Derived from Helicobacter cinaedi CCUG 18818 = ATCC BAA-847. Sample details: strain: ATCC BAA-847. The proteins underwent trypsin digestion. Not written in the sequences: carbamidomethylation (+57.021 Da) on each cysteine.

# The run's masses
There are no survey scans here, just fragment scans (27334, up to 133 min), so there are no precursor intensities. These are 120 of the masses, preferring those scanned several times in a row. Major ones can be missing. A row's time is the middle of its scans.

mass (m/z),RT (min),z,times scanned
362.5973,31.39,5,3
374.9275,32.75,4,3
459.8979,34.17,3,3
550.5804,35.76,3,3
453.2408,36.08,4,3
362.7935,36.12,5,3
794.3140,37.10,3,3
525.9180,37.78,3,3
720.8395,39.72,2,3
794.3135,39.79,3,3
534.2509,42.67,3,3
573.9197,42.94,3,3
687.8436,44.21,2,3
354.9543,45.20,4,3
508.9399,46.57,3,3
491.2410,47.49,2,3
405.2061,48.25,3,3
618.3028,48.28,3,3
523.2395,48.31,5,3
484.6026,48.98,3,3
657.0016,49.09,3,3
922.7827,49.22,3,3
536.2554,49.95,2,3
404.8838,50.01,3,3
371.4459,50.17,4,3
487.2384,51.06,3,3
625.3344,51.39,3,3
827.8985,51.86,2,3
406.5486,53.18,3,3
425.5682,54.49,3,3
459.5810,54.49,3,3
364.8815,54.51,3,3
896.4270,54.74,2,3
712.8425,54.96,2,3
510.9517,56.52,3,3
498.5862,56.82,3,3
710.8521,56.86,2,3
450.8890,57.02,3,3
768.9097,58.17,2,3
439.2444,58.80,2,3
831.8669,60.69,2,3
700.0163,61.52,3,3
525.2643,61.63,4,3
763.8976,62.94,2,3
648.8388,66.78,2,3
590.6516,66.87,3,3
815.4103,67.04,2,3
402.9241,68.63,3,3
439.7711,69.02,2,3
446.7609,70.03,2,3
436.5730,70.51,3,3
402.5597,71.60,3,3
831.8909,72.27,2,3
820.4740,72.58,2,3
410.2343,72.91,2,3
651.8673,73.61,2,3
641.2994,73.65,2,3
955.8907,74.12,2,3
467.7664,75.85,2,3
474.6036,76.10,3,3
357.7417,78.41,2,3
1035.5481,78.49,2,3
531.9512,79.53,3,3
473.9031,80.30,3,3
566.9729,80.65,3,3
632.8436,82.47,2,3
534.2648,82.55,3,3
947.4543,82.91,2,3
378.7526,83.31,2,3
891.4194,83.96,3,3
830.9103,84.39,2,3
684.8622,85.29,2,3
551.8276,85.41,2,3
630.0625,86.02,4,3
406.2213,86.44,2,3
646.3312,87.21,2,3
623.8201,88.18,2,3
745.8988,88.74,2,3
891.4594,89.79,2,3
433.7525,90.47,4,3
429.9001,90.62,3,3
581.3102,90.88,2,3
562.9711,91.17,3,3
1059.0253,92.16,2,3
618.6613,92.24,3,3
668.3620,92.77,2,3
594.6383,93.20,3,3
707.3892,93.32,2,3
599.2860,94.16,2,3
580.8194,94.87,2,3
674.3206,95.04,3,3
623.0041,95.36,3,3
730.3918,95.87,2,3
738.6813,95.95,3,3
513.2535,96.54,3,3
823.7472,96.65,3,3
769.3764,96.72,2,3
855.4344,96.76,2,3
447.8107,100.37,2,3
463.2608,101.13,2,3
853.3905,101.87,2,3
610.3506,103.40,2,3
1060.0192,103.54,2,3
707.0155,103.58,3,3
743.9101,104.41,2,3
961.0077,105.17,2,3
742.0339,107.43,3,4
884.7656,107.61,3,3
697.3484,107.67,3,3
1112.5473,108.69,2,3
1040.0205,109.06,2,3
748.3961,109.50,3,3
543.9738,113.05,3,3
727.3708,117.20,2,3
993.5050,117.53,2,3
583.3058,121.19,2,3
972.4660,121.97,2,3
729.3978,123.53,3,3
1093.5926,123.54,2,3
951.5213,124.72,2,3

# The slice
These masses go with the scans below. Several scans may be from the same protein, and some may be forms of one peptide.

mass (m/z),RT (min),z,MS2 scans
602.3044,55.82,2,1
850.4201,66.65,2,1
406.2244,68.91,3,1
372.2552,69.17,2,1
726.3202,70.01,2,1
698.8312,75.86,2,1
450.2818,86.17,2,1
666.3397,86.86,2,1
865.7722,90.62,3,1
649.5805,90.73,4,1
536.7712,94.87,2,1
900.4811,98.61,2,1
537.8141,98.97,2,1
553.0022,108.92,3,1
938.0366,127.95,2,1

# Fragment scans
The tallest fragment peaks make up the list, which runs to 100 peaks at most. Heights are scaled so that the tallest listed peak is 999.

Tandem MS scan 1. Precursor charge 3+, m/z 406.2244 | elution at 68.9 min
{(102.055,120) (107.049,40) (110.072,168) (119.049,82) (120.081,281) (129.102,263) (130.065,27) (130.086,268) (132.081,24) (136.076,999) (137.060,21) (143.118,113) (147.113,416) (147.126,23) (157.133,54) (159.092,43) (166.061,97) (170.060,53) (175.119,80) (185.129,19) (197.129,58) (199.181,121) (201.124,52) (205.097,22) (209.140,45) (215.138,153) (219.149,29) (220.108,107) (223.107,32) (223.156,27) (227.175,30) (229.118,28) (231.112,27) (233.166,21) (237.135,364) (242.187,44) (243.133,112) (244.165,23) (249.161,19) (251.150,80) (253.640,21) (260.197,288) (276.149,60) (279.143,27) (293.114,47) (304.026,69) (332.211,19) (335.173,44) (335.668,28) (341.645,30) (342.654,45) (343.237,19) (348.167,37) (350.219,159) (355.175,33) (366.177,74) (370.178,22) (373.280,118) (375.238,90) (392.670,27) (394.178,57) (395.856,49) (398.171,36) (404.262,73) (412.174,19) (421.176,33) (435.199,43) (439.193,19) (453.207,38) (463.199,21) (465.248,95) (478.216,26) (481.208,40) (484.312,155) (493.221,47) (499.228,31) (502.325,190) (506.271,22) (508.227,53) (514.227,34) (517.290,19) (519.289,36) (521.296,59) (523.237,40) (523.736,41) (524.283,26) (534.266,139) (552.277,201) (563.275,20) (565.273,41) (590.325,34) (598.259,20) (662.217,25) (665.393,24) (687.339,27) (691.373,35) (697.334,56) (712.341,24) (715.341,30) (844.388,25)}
Peak assignments:
y1+	147.113
y2+	260.197
y3+	373.280
y4+	502.325
y5+	665.393
b2+	237.135
b3+	350.219
b4+	465.248
b5+	552.277
b6+	715.341
b7+	844.388
y1-H2O+	129.102
y1-NH3+	130.086
y2-H2O+	242.187
y4-H2O+	484.312
b3-H2O+	332.211
b5-H2O+	534.266
b6-H2O+	697.334
a2+	209.140
a5+	524.283
int II-CO	199.181
int LD-CO	201.124
int EI-CO	215.138
int HL-CO	223.156
int II	227.175
int LD	229.118
int EI	243.133
int HL	251.150
int YE	293.114
int HLD	366.177
int HLDS	453.207
Imm-E	102.055
Imm-H	110.072
Imm-Y	136.076
ID: VHLDSYEIIK
Certainty: near certain

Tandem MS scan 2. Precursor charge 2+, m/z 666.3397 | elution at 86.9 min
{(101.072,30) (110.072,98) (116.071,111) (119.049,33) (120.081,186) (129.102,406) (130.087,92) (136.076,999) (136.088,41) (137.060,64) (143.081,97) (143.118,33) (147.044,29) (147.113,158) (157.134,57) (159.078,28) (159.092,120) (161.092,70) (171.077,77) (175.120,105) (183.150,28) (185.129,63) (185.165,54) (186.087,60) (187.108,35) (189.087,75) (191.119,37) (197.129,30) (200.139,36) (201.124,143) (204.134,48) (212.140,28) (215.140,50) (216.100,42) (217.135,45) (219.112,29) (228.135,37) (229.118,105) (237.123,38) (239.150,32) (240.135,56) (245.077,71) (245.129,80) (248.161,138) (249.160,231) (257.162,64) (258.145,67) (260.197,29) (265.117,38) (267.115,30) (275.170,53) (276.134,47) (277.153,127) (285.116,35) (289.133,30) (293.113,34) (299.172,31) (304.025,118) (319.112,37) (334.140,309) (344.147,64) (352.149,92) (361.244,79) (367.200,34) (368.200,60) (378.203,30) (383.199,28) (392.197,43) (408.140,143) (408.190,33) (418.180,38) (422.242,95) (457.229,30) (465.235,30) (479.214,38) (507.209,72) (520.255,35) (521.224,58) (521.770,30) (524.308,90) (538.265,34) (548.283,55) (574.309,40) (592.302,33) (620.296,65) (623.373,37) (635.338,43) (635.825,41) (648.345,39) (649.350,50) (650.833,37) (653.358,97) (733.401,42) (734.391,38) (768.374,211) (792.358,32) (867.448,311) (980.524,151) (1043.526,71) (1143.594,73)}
Peak assignments:
y1+	147.113
y2+	248.161
y3+	361.244
y4+	524.308
y5+	653.358
y6+	768.374
y7+	867.448
y8+	980.524
y9+	1143.594
b2+	189.087
b3+	352.149
b4+	465.235
y1-H2O+	129.102
y1-NH3+	130.087
y5-H2O+	635.338
b2-H2O+	171.077
b3-H2O+	334.140
a2+	161.092
int VDE	344.147
int TYL	378.203
int DEY	408.140
int LVDE	457.229
int VDEY	507.209
int DEYI	521.224
Imm-Y	136.076
ID: STYLVDEYITK
Certainty: near certain

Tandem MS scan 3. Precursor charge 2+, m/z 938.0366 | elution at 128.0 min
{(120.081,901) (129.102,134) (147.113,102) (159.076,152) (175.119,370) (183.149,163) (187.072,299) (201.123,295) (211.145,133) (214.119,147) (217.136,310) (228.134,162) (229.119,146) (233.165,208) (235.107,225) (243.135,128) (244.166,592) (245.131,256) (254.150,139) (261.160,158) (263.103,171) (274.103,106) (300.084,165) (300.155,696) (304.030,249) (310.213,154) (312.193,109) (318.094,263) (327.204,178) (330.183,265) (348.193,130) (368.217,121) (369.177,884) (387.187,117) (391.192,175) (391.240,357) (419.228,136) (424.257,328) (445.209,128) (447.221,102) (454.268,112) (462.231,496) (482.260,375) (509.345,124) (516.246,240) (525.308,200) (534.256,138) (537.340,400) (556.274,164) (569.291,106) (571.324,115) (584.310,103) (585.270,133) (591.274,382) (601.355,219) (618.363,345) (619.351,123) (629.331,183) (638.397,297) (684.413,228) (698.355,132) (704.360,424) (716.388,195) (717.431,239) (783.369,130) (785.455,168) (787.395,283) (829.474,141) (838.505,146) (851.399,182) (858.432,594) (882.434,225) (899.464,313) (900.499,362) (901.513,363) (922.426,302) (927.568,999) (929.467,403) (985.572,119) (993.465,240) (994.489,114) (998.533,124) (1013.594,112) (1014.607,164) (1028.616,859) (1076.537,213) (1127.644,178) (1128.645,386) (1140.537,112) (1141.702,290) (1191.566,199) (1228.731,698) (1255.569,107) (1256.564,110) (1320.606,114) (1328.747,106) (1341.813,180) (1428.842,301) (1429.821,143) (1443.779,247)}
Peak assignments:
y1+	147.113
y2+	244.166
y5+	618.363
y6+	717.431
y8+	927.568
y9+	1028.616
y10+	1141.702
y11+	1228.731
y12+	1341.813
y13+	1428.842
b2+	187.072
b3+	300.155
b4+	447.221
b5+	534.256
y1-H2O+	129.102
b5-H2O+	516.246
b6-H2O+	629.331
a2+	159.076
a4+	419.228
int PIV	310.213
int ITP	312.193
int IVN	327.204
int LFS-H2O	330.183
int LFS	348.193
int PIVN	424.257
int PIVNI	537.340
int PIVNIF	684.413
Imm-F	120.081
ID: ADLFSLSITPIVNIFPK
Certainty: near certain
Likely interfering peptide: DSDIDSLNLAIDEILAR, 2+, precursor 936.98. Ions: y1+ 175.119, b3+ 318.094, y7+ 829.474, y9+ 1013.594, y10+ 1127.644

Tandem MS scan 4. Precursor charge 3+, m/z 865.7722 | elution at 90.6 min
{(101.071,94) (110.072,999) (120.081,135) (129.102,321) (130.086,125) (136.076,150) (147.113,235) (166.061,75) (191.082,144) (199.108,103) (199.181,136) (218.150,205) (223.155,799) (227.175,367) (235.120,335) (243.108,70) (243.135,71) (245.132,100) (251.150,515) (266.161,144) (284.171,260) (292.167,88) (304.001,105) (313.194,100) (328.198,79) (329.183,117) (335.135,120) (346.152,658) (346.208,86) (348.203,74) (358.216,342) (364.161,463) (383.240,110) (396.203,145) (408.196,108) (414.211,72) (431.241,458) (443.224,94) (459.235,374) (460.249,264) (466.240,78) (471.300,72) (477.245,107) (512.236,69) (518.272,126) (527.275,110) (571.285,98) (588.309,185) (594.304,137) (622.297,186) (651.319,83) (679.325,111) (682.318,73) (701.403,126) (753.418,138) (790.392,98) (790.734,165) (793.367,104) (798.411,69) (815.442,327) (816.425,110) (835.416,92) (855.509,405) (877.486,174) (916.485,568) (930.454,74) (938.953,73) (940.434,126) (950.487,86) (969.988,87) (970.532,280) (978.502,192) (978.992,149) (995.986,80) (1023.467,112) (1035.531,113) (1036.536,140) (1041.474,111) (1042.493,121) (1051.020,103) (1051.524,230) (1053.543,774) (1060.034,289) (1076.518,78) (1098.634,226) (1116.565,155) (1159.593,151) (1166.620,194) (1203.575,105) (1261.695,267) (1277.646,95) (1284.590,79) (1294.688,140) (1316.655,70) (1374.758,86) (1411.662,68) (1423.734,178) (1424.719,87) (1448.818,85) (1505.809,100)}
Peak assignments:
y1+	147.113
y2+	218.150
y3+	346.208
y4+	460.249
y5+	588.309
y6+	701.403
y7+	815.442
y8+	916.485
y9+	1053.543
y9++	527.275
y10+	1166.620
y11+	1294.688
y12+	1423.734
y17++	978.502
y18++	1060.034
y19++	1116.565
b3+	364.161
b4+	477.245
b11++	651.319
y1-H2O+	129.102
y1-NH3+	130.086
y3-H2O+	328.198
y3-NH3+	329.183
y4-NH3+	443.224
y5-NH3+	571.285
y7-NH3+	798.411
y9-H2O+	1035.531
y9-H2O++	518.272
y11-NH3+	1277.646
y17-NH3++	969.988
y18-H2O++	1051.020
y18-NH3++	1051.524
b3-H2O+	346.152
b4-H2O+	459.235
b5-H2O+	622.297
b6-H2O+	679.325
b7-H2O+	793.367
b8-H2O+	940.434
b9-H2O+	1041.474
b11-NH3+	1284.590
b12-H2O+	1411.662
b16-H2O++	938.953
b17-NH3++	995.986
a2+	199.108
int HI-CO	223.155
int PH	235.120
int QN	243.108
int LE	243.135
int HI	251.150
int YGN	335.135
int PHI	348.203
int HIY	414.211
int IHTN	466.240
Imm-Q	101.071
Imm-H	110.072
Imm-F	120.081
Imm-Y	136.076
y9-H2O+ iso1	1036.536
ID: EPHIYGNFTLEQIHTNLQNQAK
Certainty: near certain
Likely interfering peptide: ILMLYKDPIYVVHK, 2+, precursor 866.50. Ions: b2+ 227.175, y2+ 284.171, b3+ 358.216, y3+ 383.240, b4+ 471.300, y7+ 855.509, b7+ 877.486, y8+ 970.532, y9+ 1098.634, y10+ 1261.695, b12+ 1448.818, y12+ 1505.809

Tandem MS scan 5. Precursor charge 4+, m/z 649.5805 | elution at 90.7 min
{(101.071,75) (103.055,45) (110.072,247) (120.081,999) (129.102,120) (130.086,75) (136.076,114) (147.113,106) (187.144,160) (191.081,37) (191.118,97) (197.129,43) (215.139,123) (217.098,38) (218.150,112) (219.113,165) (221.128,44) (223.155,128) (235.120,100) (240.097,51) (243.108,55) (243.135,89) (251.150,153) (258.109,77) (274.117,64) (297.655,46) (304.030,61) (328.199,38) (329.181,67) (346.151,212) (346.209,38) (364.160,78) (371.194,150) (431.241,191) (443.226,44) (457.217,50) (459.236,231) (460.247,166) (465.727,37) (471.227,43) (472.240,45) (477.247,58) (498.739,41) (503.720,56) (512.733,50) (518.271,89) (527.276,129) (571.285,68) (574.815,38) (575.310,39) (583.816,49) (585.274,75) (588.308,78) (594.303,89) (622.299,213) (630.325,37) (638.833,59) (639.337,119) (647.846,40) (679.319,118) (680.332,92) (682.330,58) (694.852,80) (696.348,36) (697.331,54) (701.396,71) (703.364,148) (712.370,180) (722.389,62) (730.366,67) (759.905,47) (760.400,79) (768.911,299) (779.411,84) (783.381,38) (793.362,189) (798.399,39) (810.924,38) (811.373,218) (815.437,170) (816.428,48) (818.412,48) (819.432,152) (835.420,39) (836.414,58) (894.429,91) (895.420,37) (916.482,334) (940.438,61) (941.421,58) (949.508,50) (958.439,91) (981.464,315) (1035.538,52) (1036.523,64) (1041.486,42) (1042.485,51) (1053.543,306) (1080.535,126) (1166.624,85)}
Same neutral mass as scan 4, at another charge and at about the same time. Shared peaks include that scan's y4+, y5+, y6+, y7+, y8+, y9+, y9++ and y10+.
Peak assignments:
y1+	147.113
y2+	218.150
y3+	346.209
y4+	460.247
y5+	588.308
y6+	701.396
y7+	815.437
y8+	916.482
y9+	1053.543
y9++	527.276
y10+	1166.624
y10++	583.816
y11++	647.846
y12++	712.370
y13++	768.911
y14++	819.432
b3+	364.160
b4+	477.247
b6+	697.331
b7+	811.373
b8+	958.439
b15+++	594.303
y1-H2O+	129.102
y1-NH3+	130.086
y3-H2O+	328.199
y3-NH3+	329.181
y4-NH3+	443.226
y5-NH3+	571.285
y7-NH3+	798.399
y9-H2O+	1035.538
y9-NH3+	1036.523
y9-H2O++	518.271
y10-H2O++	574.815
y10-NH3++	575.310
y11-H2O++	638.833
y11-NH3++	639.337
y12-H2O++	703.364
y13-H2O++	759.905
y13-NH3++	760.400
y14-NH3++	810.924
b3-H2O+	346.151
b4-H2O+	459.236
b5-H2O+	622.299
b6-H2O+	679.319
b7-H2O+	793.362
b8-H2O+	940.438
b8-NH3+	941.421
b9-H2O+	1041.486
a7+	783.381
int TL-CO	187.144
int TL-H2O	197.129
int TL	215.139
int HI-CO	223.155
int PH	235.120
int EQ-H2O	240.097
int QN	243.108
int LE	243.135
int HI	251.150
int EQ	258.109
int LEQ	371.194
int TLEQ	472.240
int PHIYGN	682.330
Imm-Q	101.071
Imm-H	110.072
Imm-F	120.081
Imm-Y	136.076
b9-H2O+ iso1	1042.485
ID: EPHIYGNFTLEQIHTNLQNQAK
Certainty: near certain

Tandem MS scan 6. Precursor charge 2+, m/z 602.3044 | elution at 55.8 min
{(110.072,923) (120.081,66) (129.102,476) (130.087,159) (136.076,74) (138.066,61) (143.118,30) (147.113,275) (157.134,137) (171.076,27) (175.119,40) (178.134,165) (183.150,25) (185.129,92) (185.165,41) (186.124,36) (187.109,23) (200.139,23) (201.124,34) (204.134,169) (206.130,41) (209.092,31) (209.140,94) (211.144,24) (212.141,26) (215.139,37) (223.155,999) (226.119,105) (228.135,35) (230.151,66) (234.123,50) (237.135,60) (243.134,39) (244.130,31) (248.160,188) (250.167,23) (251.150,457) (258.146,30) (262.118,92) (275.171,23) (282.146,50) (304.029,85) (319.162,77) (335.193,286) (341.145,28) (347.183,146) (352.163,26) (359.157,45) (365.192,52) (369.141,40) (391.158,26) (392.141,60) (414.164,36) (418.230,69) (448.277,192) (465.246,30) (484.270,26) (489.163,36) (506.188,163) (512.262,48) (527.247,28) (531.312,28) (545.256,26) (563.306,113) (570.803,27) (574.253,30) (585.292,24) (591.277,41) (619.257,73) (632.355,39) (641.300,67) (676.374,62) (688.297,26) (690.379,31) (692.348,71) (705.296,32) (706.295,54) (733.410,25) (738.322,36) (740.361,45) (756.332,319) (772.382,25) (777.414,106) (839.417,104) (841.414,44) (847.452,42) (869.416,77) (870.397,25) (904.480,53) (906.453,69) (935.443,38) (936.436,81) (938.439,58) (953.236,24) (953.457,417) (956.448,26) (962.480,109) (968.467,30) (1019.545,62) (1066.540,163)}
Peak assignments:
y1+	147.113
y2+	248.160
y3+	335.193
y4+	448.277
y5+	563.306
y6+	692.348
y7+	839.417
y8+	953.457
y9+	1066.540
b2+	251.150
b3+	365.192
b4+	512.262
b5+	641.300
b6+	756.332
b7+	869.416
b8+	956.448
y1-H2O+	129.102
y1-NH3+	130.087
y2-H2O+	230.151
y8-H2O+	935.443
y8-NH3+	936.436
b3-H2O+	347.183
b6-H2O+	738.322
b8-H2O+	938.439
a2+	223.155
a4+	484.270
int IN-CO	200.139
int IS	201.124
int IN	228.135
int NF-CO	234.123
int NF	262.118
int NFE	391.158
int NFED	506.188
Imm-H	110.072
Imm-F	120.081
ID: HINFEDISTK
Certainty: near certain

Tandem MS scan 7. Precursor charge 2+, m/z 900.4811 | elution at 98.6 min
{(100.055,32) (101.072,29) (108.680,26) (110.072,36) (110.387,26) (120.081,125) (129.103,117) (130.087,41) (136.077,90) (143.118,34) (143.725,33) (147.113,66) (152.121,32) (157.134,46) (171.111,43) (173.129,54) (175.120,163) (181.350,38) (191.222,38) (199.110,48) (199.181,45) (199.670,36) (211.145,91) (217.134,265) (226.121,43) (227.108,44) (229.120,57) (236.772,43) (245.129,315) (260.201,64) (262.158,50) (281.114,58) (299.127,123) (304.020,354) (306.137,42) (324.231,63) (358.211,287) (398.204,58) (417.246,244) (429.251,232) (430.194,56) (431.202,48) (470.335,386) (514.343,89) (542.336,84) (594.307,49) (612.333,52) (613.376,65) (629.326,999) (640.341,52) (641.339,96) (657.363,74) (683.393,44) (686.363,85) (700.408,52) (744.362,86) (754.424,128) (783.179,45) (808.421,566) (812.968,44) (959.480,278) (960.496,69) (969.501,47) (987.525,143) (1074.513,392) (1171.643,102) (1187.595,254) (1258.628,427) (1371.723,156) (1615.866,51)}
Peak assignments:
y1+	175.120
y3+	417.246
y5+	629.326
y6+	744.362
y8+	959.480
y9+	1074.513
y10+	1187.595
y10++	594.307
y11+	1258.628
y12+	1371.723
y12++	686.363
y14++	808.421
b4+	429.251
b5+	542.336
b6+	613.376
b11+	1171.643
a2+	157.134
a5+	514.343
int PF-CO	217.134
int LD	229.120
int PF	245.129
int PFL	358.211
int PFLALD	657.363
Imm-F	120.081
ID: LAPFLALDSKDPDIER
Certainty: near certain

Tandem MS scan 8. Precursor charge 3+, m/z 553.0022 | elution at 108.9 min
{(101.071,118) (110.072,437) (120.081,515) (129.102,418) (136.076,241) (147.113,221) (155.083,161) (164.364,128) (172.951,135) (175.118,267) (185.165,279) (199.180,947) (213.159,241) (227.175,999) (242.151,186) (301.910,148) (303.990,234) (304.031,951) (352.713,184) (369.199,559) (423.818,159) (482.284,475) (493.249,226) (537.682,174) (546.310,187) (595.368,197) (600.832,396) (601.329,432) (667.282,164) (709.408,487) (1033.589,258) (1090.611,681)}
Peak assignments:
y1+	175.118
y3+	369.199
y4+	482.284
y5+	595.368
y6+	709.408
y9+	1033.589
y10+	1090.611
b2+	227.175
y11-NH3++	601.329
a2+	199.180
int GP	155.083
int LV-CO	185.165
int LV	213.159
int IQ	242.151
Imm-Q	101.071
Imm-H	110.072
ID: ILVIQGPNLNILGHR
Certainty: near certain

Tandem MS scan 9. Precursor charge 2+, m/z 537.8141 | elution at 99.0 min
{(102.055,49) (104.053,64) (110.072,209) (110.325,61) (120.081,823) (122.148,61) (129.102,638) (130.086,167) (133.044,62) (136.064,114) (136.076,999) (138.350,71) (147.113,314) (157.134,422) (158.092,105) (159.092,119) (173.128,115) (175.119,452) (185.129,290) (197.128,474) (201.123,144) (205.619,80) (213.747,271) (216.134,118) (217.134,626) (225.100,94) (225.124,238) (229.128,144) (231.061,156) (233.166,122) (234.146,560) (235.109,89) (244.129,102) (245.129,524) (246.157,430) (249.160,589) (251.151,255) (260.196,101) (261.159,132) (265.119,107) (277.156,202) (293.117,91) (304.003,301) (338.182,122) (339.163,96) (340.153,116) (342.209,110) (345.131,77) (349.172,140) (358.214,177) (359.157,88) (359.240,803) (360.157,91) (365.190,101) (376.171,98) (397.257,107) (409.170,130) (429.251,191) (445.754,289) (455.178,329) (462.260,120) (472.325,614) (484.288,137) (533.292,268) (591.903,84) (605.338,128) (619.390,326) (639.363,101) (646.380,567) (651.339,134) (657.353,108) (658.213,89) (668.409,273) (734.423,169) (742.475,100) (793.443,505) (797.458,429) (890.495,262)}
Compared with scan 7, this peptide measures about 725.33 Da lighter. The peaks in common include that scan's b4+. Moved by the same mass: scan 7's y8+ to 234.146 (y2+ here), y9+ to 349.172 (y3+ here), y10+ to 462.260 (y4+ here), y11+ to 533.292 (y5+ here), y12+ to 646.380 (y6+ here).
Peak assignments:
y1+	147.113
y2+	234.146
y3+	349.172
y4+	462.260
y5+	533.292
y6+	646.380
y7+	793.443
y8+	890.495
y8++	445.754
b2+	185.129
b4+	429.251
y1-H2O+	129.102
y1-NH3+	130.086
y2-H2O+	216.134
a2+	157.134
int PFL	358.214
Imm-F	120.081
ID: LAPFLALDSK
Certainty: near certain

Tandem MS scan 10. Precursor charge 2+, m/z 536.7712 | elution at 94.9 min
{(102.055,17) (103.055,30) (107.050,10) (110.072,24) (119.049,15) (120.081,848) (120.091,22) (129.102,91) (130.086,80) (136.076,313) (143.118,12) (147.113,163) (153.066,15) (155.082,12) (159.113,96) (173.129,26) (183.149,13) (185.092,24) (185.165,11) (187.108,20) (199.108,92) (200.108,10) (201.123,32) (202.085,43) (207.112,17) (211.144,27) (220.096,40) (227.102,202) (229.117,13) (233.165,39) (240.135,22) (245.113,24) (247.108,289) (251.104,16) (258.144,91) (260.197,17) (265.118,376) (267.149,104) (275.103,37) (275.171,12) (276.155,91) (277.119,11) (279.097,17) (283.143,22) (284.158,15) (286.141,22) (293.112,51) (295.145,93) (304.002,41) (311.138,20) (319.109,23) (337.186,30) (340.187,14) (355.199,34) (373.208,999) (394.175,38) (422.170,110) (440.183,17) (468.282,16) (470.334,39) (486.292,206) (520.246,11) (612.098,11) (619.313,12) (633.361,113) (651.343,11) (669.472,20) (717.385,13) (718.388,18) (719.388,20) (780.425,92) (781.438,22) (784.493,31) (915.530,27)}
Peak assignments:
y1+	147.113
y2+	276.155
y3+	373.208
y4+	486.292
y5+	633.361
y6+	780.425
b2+	293.112
b3+	440.183
y1-H2O+	129.102
y1-NH3+	130.086
y2-H2O+	258.144
y3-H2O+	355.199
y4-H2O+	468.282
b2-H2O+	275.103
b3-H2O+	422.170
a1+	102.055
a2+	265.118
int IP-CO	183.149
int PE-CO	199.108
int IP	211.144
int PE	227.102
int FF-CO	267.149
int YF-CO	283.143
int FF	295.145
int YF	311.138
int IPE	340.187
Imm-F	120.081
Imm-Y	136.076
ID: EYFFIPEK
Certainty: near certain

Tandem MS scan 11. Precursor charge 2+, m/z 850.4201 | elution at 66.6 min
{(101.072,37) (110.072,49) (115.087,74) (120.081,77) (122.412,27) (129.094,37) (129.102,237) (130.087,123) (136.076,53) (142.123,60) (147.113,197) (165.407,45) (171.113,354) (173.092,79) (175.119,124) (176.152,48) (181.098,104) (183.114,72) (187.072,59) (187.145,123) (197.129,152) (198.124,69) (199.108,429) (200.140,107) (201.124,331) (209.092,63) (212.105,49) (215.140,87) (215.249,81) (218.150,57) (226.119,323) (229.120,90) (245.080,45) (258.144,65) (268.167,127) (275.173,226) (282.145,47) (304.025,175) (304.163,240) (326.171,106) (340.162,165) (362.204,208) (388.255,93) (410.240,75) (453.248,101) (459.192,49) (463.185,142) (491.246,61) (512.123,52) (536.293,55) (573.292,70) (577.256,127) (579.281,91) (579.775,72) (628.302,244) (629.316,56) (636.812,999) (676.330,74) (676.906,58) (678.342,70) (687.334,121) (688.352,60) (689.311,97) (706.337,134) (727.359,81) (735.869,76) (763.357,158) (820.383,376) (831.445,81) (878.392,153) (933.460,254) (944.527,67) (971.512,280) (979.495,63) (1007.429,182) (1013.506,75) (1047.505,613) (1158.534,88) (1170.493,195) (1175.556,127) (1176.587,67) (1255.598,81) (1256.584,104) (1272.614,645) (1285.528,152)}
Peak assignments: no ion series assigned
ID: unassigned
A peptide near this m/z would explain some peaks: LTAEDYEDSVASDER, 2+, precursor 850.37. Ions: y1+ 175.119, b2+ 215.140, y2+ 304.163, y5+ 577.256, y6+ 676.330, y7+ 763.357, y9+ 1007.429, y10+ 1170.493

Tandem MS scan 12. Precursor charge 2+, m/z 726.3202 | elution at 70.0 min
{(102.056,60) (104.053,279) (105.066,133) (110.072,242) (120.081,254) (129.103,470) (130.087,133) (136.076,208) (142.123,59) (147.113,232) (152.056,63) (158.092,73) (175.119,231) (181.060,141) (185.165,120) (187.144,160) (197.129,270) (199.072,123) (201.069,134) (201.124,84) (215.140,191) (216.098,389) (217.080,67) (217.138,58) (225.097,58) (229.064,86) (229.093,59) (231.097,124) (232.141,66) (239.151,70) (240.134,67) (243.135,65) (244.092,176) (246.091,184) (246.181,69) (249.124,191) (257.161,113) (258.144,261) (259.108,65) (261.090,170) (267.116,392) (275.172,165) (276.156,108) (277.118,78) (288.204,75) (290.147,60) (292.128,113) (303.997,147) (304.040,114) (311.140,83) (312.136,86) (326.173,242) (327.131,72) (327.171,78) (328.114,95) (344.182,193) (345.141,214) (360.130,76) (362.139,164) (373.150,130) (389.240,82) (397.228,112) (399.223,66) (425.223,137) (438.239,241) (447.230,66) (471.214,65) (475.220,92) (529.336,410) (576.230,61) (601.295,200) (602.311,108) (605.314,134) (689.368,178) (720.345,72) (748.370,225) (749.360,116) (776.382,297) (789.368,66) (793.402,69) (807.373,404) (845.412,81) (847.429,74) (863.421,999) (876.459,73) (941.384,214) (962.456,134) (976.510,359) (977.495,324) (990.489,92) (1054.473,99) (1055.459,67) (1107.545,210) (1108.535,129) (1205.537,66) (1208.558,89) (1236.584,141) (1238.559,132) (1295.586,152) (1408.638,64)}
Peak assignments:
y1+	147.113
y2+	275.172
y3+	438.239
y4+	601.295
y5+	748.370
y6+	847.429
y7+	962.456
y9+	1205.537
b2+	246.091
b3+	360.130
y1-H2O+	129.103
y1-NH3+	130.087
y2-H2O+	257.161
y2-NH3+	258.144
b2-NH3+	229.064
Imm-E	102.056
Imm-M	104.053
Imm-F	120.081
Imm-Y	136.076
ID: MNNEDVFYYQK at M+1
Certainty: near certain

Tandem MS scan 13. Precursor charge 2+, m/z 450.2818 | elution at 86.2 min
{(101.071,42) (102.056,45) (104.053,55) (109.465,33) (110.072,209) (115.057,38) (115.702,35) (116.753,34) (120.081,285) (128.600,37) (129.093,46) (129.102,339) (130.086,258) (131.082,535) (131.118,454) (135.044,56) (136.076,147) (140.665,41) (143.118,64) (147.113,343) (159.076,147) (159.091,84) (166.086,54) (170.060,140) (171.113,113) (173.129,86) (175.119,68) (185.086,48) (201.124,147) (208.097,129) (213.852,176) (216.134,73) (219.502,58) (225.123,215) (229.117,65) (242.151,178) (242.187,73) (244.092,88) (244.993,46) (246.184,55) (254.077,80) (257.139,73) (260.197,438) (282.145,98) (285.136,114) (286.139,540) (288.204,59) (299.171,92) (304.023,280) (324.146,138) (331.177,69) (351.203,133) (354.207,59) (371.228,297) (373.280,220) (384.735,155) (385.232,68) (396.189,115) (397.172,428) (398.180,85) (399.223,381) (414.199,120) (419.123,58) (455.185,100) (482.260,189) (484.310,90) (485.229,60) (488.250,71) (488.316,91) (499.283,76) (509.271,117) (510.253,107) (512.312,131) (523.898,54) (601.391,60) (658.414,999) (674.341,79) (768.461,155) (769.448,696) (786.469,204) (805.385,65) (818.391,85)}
Peak assignments:
y1+	147.113
y2+	260.197
y3+	373.280
y5+	601.391
y6+	658.414
y7+	786.469
b2+	242.151
b3+	299.171
y1-H2O+	129.102
y1-NH3+	130.086
y2-H2O+	242.187
y7-H2O+	768.461
y7-NH3+	769.448
y7-H2O++	384.735
b2-NH3+	225.123
b3-NH3+	282.145
b5-H2O+	509.271
b5-NH3+	510.253
int GLD	286.139
int GLDI	399.223
int QGLD	414.199
Imm-Q	101.071
ID: IQGLDILK
Certainty: near certain

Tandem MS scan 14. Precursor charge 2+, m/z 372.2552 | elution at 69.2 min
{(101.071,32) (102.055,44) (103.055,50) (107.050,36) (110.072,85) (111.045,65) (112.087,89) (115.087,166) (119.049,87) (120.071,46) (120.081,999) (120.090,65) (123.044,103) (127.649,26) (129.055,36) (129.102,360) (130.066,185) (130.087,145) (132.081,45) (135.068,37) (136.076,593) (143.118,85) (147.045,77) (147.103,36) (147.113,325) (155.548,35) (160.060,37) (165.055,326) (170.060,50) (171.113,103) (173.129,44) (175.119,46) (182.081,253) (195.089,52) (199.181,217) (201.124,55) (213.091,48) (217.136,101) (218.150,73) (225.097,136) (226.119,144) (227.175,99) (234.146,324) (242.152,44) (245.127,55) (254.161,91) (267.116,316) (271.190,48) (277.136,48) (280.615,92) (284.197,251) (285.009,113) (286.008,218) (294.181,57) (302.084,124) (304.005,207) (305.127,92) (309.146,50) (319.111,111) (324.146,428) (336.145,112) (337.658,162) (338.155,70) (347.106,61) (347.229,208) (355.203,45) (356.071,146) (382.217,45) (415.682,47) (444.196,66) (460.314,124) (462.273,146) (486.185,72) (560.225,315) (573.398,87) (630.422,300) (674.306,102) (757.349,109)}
Peak assignments:
y1+	147.113
y2+	234.146
y3+	347.229
y4+	460.314
y5+	573.398
y6+	630.422
b2+	171.113
b3+	284.197
y1-H2O+	129.102
y1-NH3+	130.087
a2+	143.118
ID: LGLIISK
Certainty: near certain

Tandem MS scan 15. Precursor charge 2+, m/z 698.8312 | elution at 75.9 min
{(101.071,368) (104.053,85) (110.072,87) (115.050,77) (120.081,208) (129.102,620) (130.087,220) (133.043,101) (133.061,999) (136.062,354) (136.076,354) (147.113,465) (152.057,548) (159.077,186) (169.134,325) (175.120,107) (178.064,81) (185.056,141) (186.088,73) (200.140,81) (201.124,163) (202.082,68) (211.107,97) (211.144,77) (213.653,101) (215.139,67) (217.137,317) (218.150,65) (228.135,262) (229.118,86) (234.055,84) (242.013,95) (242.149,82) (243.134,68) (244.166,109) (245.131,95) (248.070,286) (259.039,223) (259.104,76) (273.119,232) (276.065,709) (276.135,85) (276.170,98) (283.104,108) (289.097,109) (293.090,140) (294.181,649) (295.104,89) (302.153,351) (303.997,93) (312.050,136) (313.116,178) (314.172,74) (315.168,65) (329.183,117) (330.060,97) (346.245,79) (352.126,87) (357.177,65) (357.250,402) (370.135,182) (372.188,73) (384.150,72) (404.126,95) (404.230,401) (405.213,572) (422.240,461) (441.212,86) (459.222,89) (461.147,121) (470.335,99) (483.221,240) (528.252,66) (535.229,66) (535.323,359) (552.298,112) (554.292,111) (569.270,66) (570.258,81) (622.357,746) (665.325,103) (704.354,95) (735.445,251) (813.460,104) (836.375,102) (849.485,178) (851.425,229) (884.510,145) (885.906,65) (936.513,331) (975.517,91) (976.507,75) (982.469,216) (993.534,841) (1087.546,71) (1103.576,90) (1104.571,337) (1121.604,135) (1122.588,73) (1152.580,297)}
Peak assignments:
y1+	147.113
y2+	294.181
y3+	422.240
y4+	535.323
y5+	622.357
y6+	735.445
y7+	849.485
y8+	936.513
y9+	993.534
y10+	1121.604
b2+	276.065
b3+	404.126
b4+	461.147
y1-H2O+	129.102
y1-NH3+	130.087
y2-H2O+	276.170
y3-H2O+	404.230
y3-NH3+	405.213
y9-H2O+	975.517
y9-NH3+	976.507
y10-H2O+	1103.576
y10-NH3+	1104.571
y10-H2O++	552.298
a2+	248.070
int GSN	259.104
int QGS	273.119
int SNL	315.168
int SIQ	329.183
int GSNL	372.188
Imm-Q	101.071
Imm-F	120.081
Imm-C(cam)	133.043
ID: DCQGSNLSIQFK
Certainty: near certain

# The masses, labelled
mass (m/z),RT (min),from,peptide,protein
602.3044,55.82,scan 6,HINFEDISTK,vasA
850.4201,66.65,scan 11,no label,-
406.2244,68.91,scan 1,VHLDSYEIIK,vasA
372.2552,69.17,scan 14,LGLIISK,vasA
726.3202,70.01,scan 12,MNNEDVFYYQK at M+1,vasA
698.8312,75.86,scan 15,DCQGSNLSIQFK,vasA
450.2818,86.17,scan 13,IQGLDILK,vasA
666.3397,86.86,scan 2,STYLVDEYITK,vasA
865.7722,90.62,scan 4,EPHIYGNFTLEQIHTNLQNQAK,aroQ
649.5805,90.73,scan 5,EPHIYGNFTLEQIHTNLQNQAK,aroQ
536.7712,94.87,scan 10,EYFFIPEK,vasA
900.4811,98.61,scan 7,LAPFLALDSKDPDIER,vasA
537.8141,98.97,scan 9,LAPFLALDSK,vasA
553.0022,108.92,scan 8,ILVIQGPNLNILGHR,aroQ
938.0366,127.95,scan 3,ADLFSLSITPIVNIFPK,vasA

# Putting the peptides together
- Scans 1, 2, 3, 6, 7, 9, 10, 12, 13, 14 and 15: 11 peptides of Type VI secretion protein, VC_A0110 family (vasA, A0AAI8MN85). These scans cover residues 1-11, 30-45, 241-248, 254-273, 286-302, 323-332, 418-427, 498-508 and 531-537 of its 574 residues.
- Scans 4, 5 and 8: 2 peptides of 3-dehydroquinate dehydratase (aroQ, A0AAI8MH85). These scans cover residues 3-39 of its 160 residues.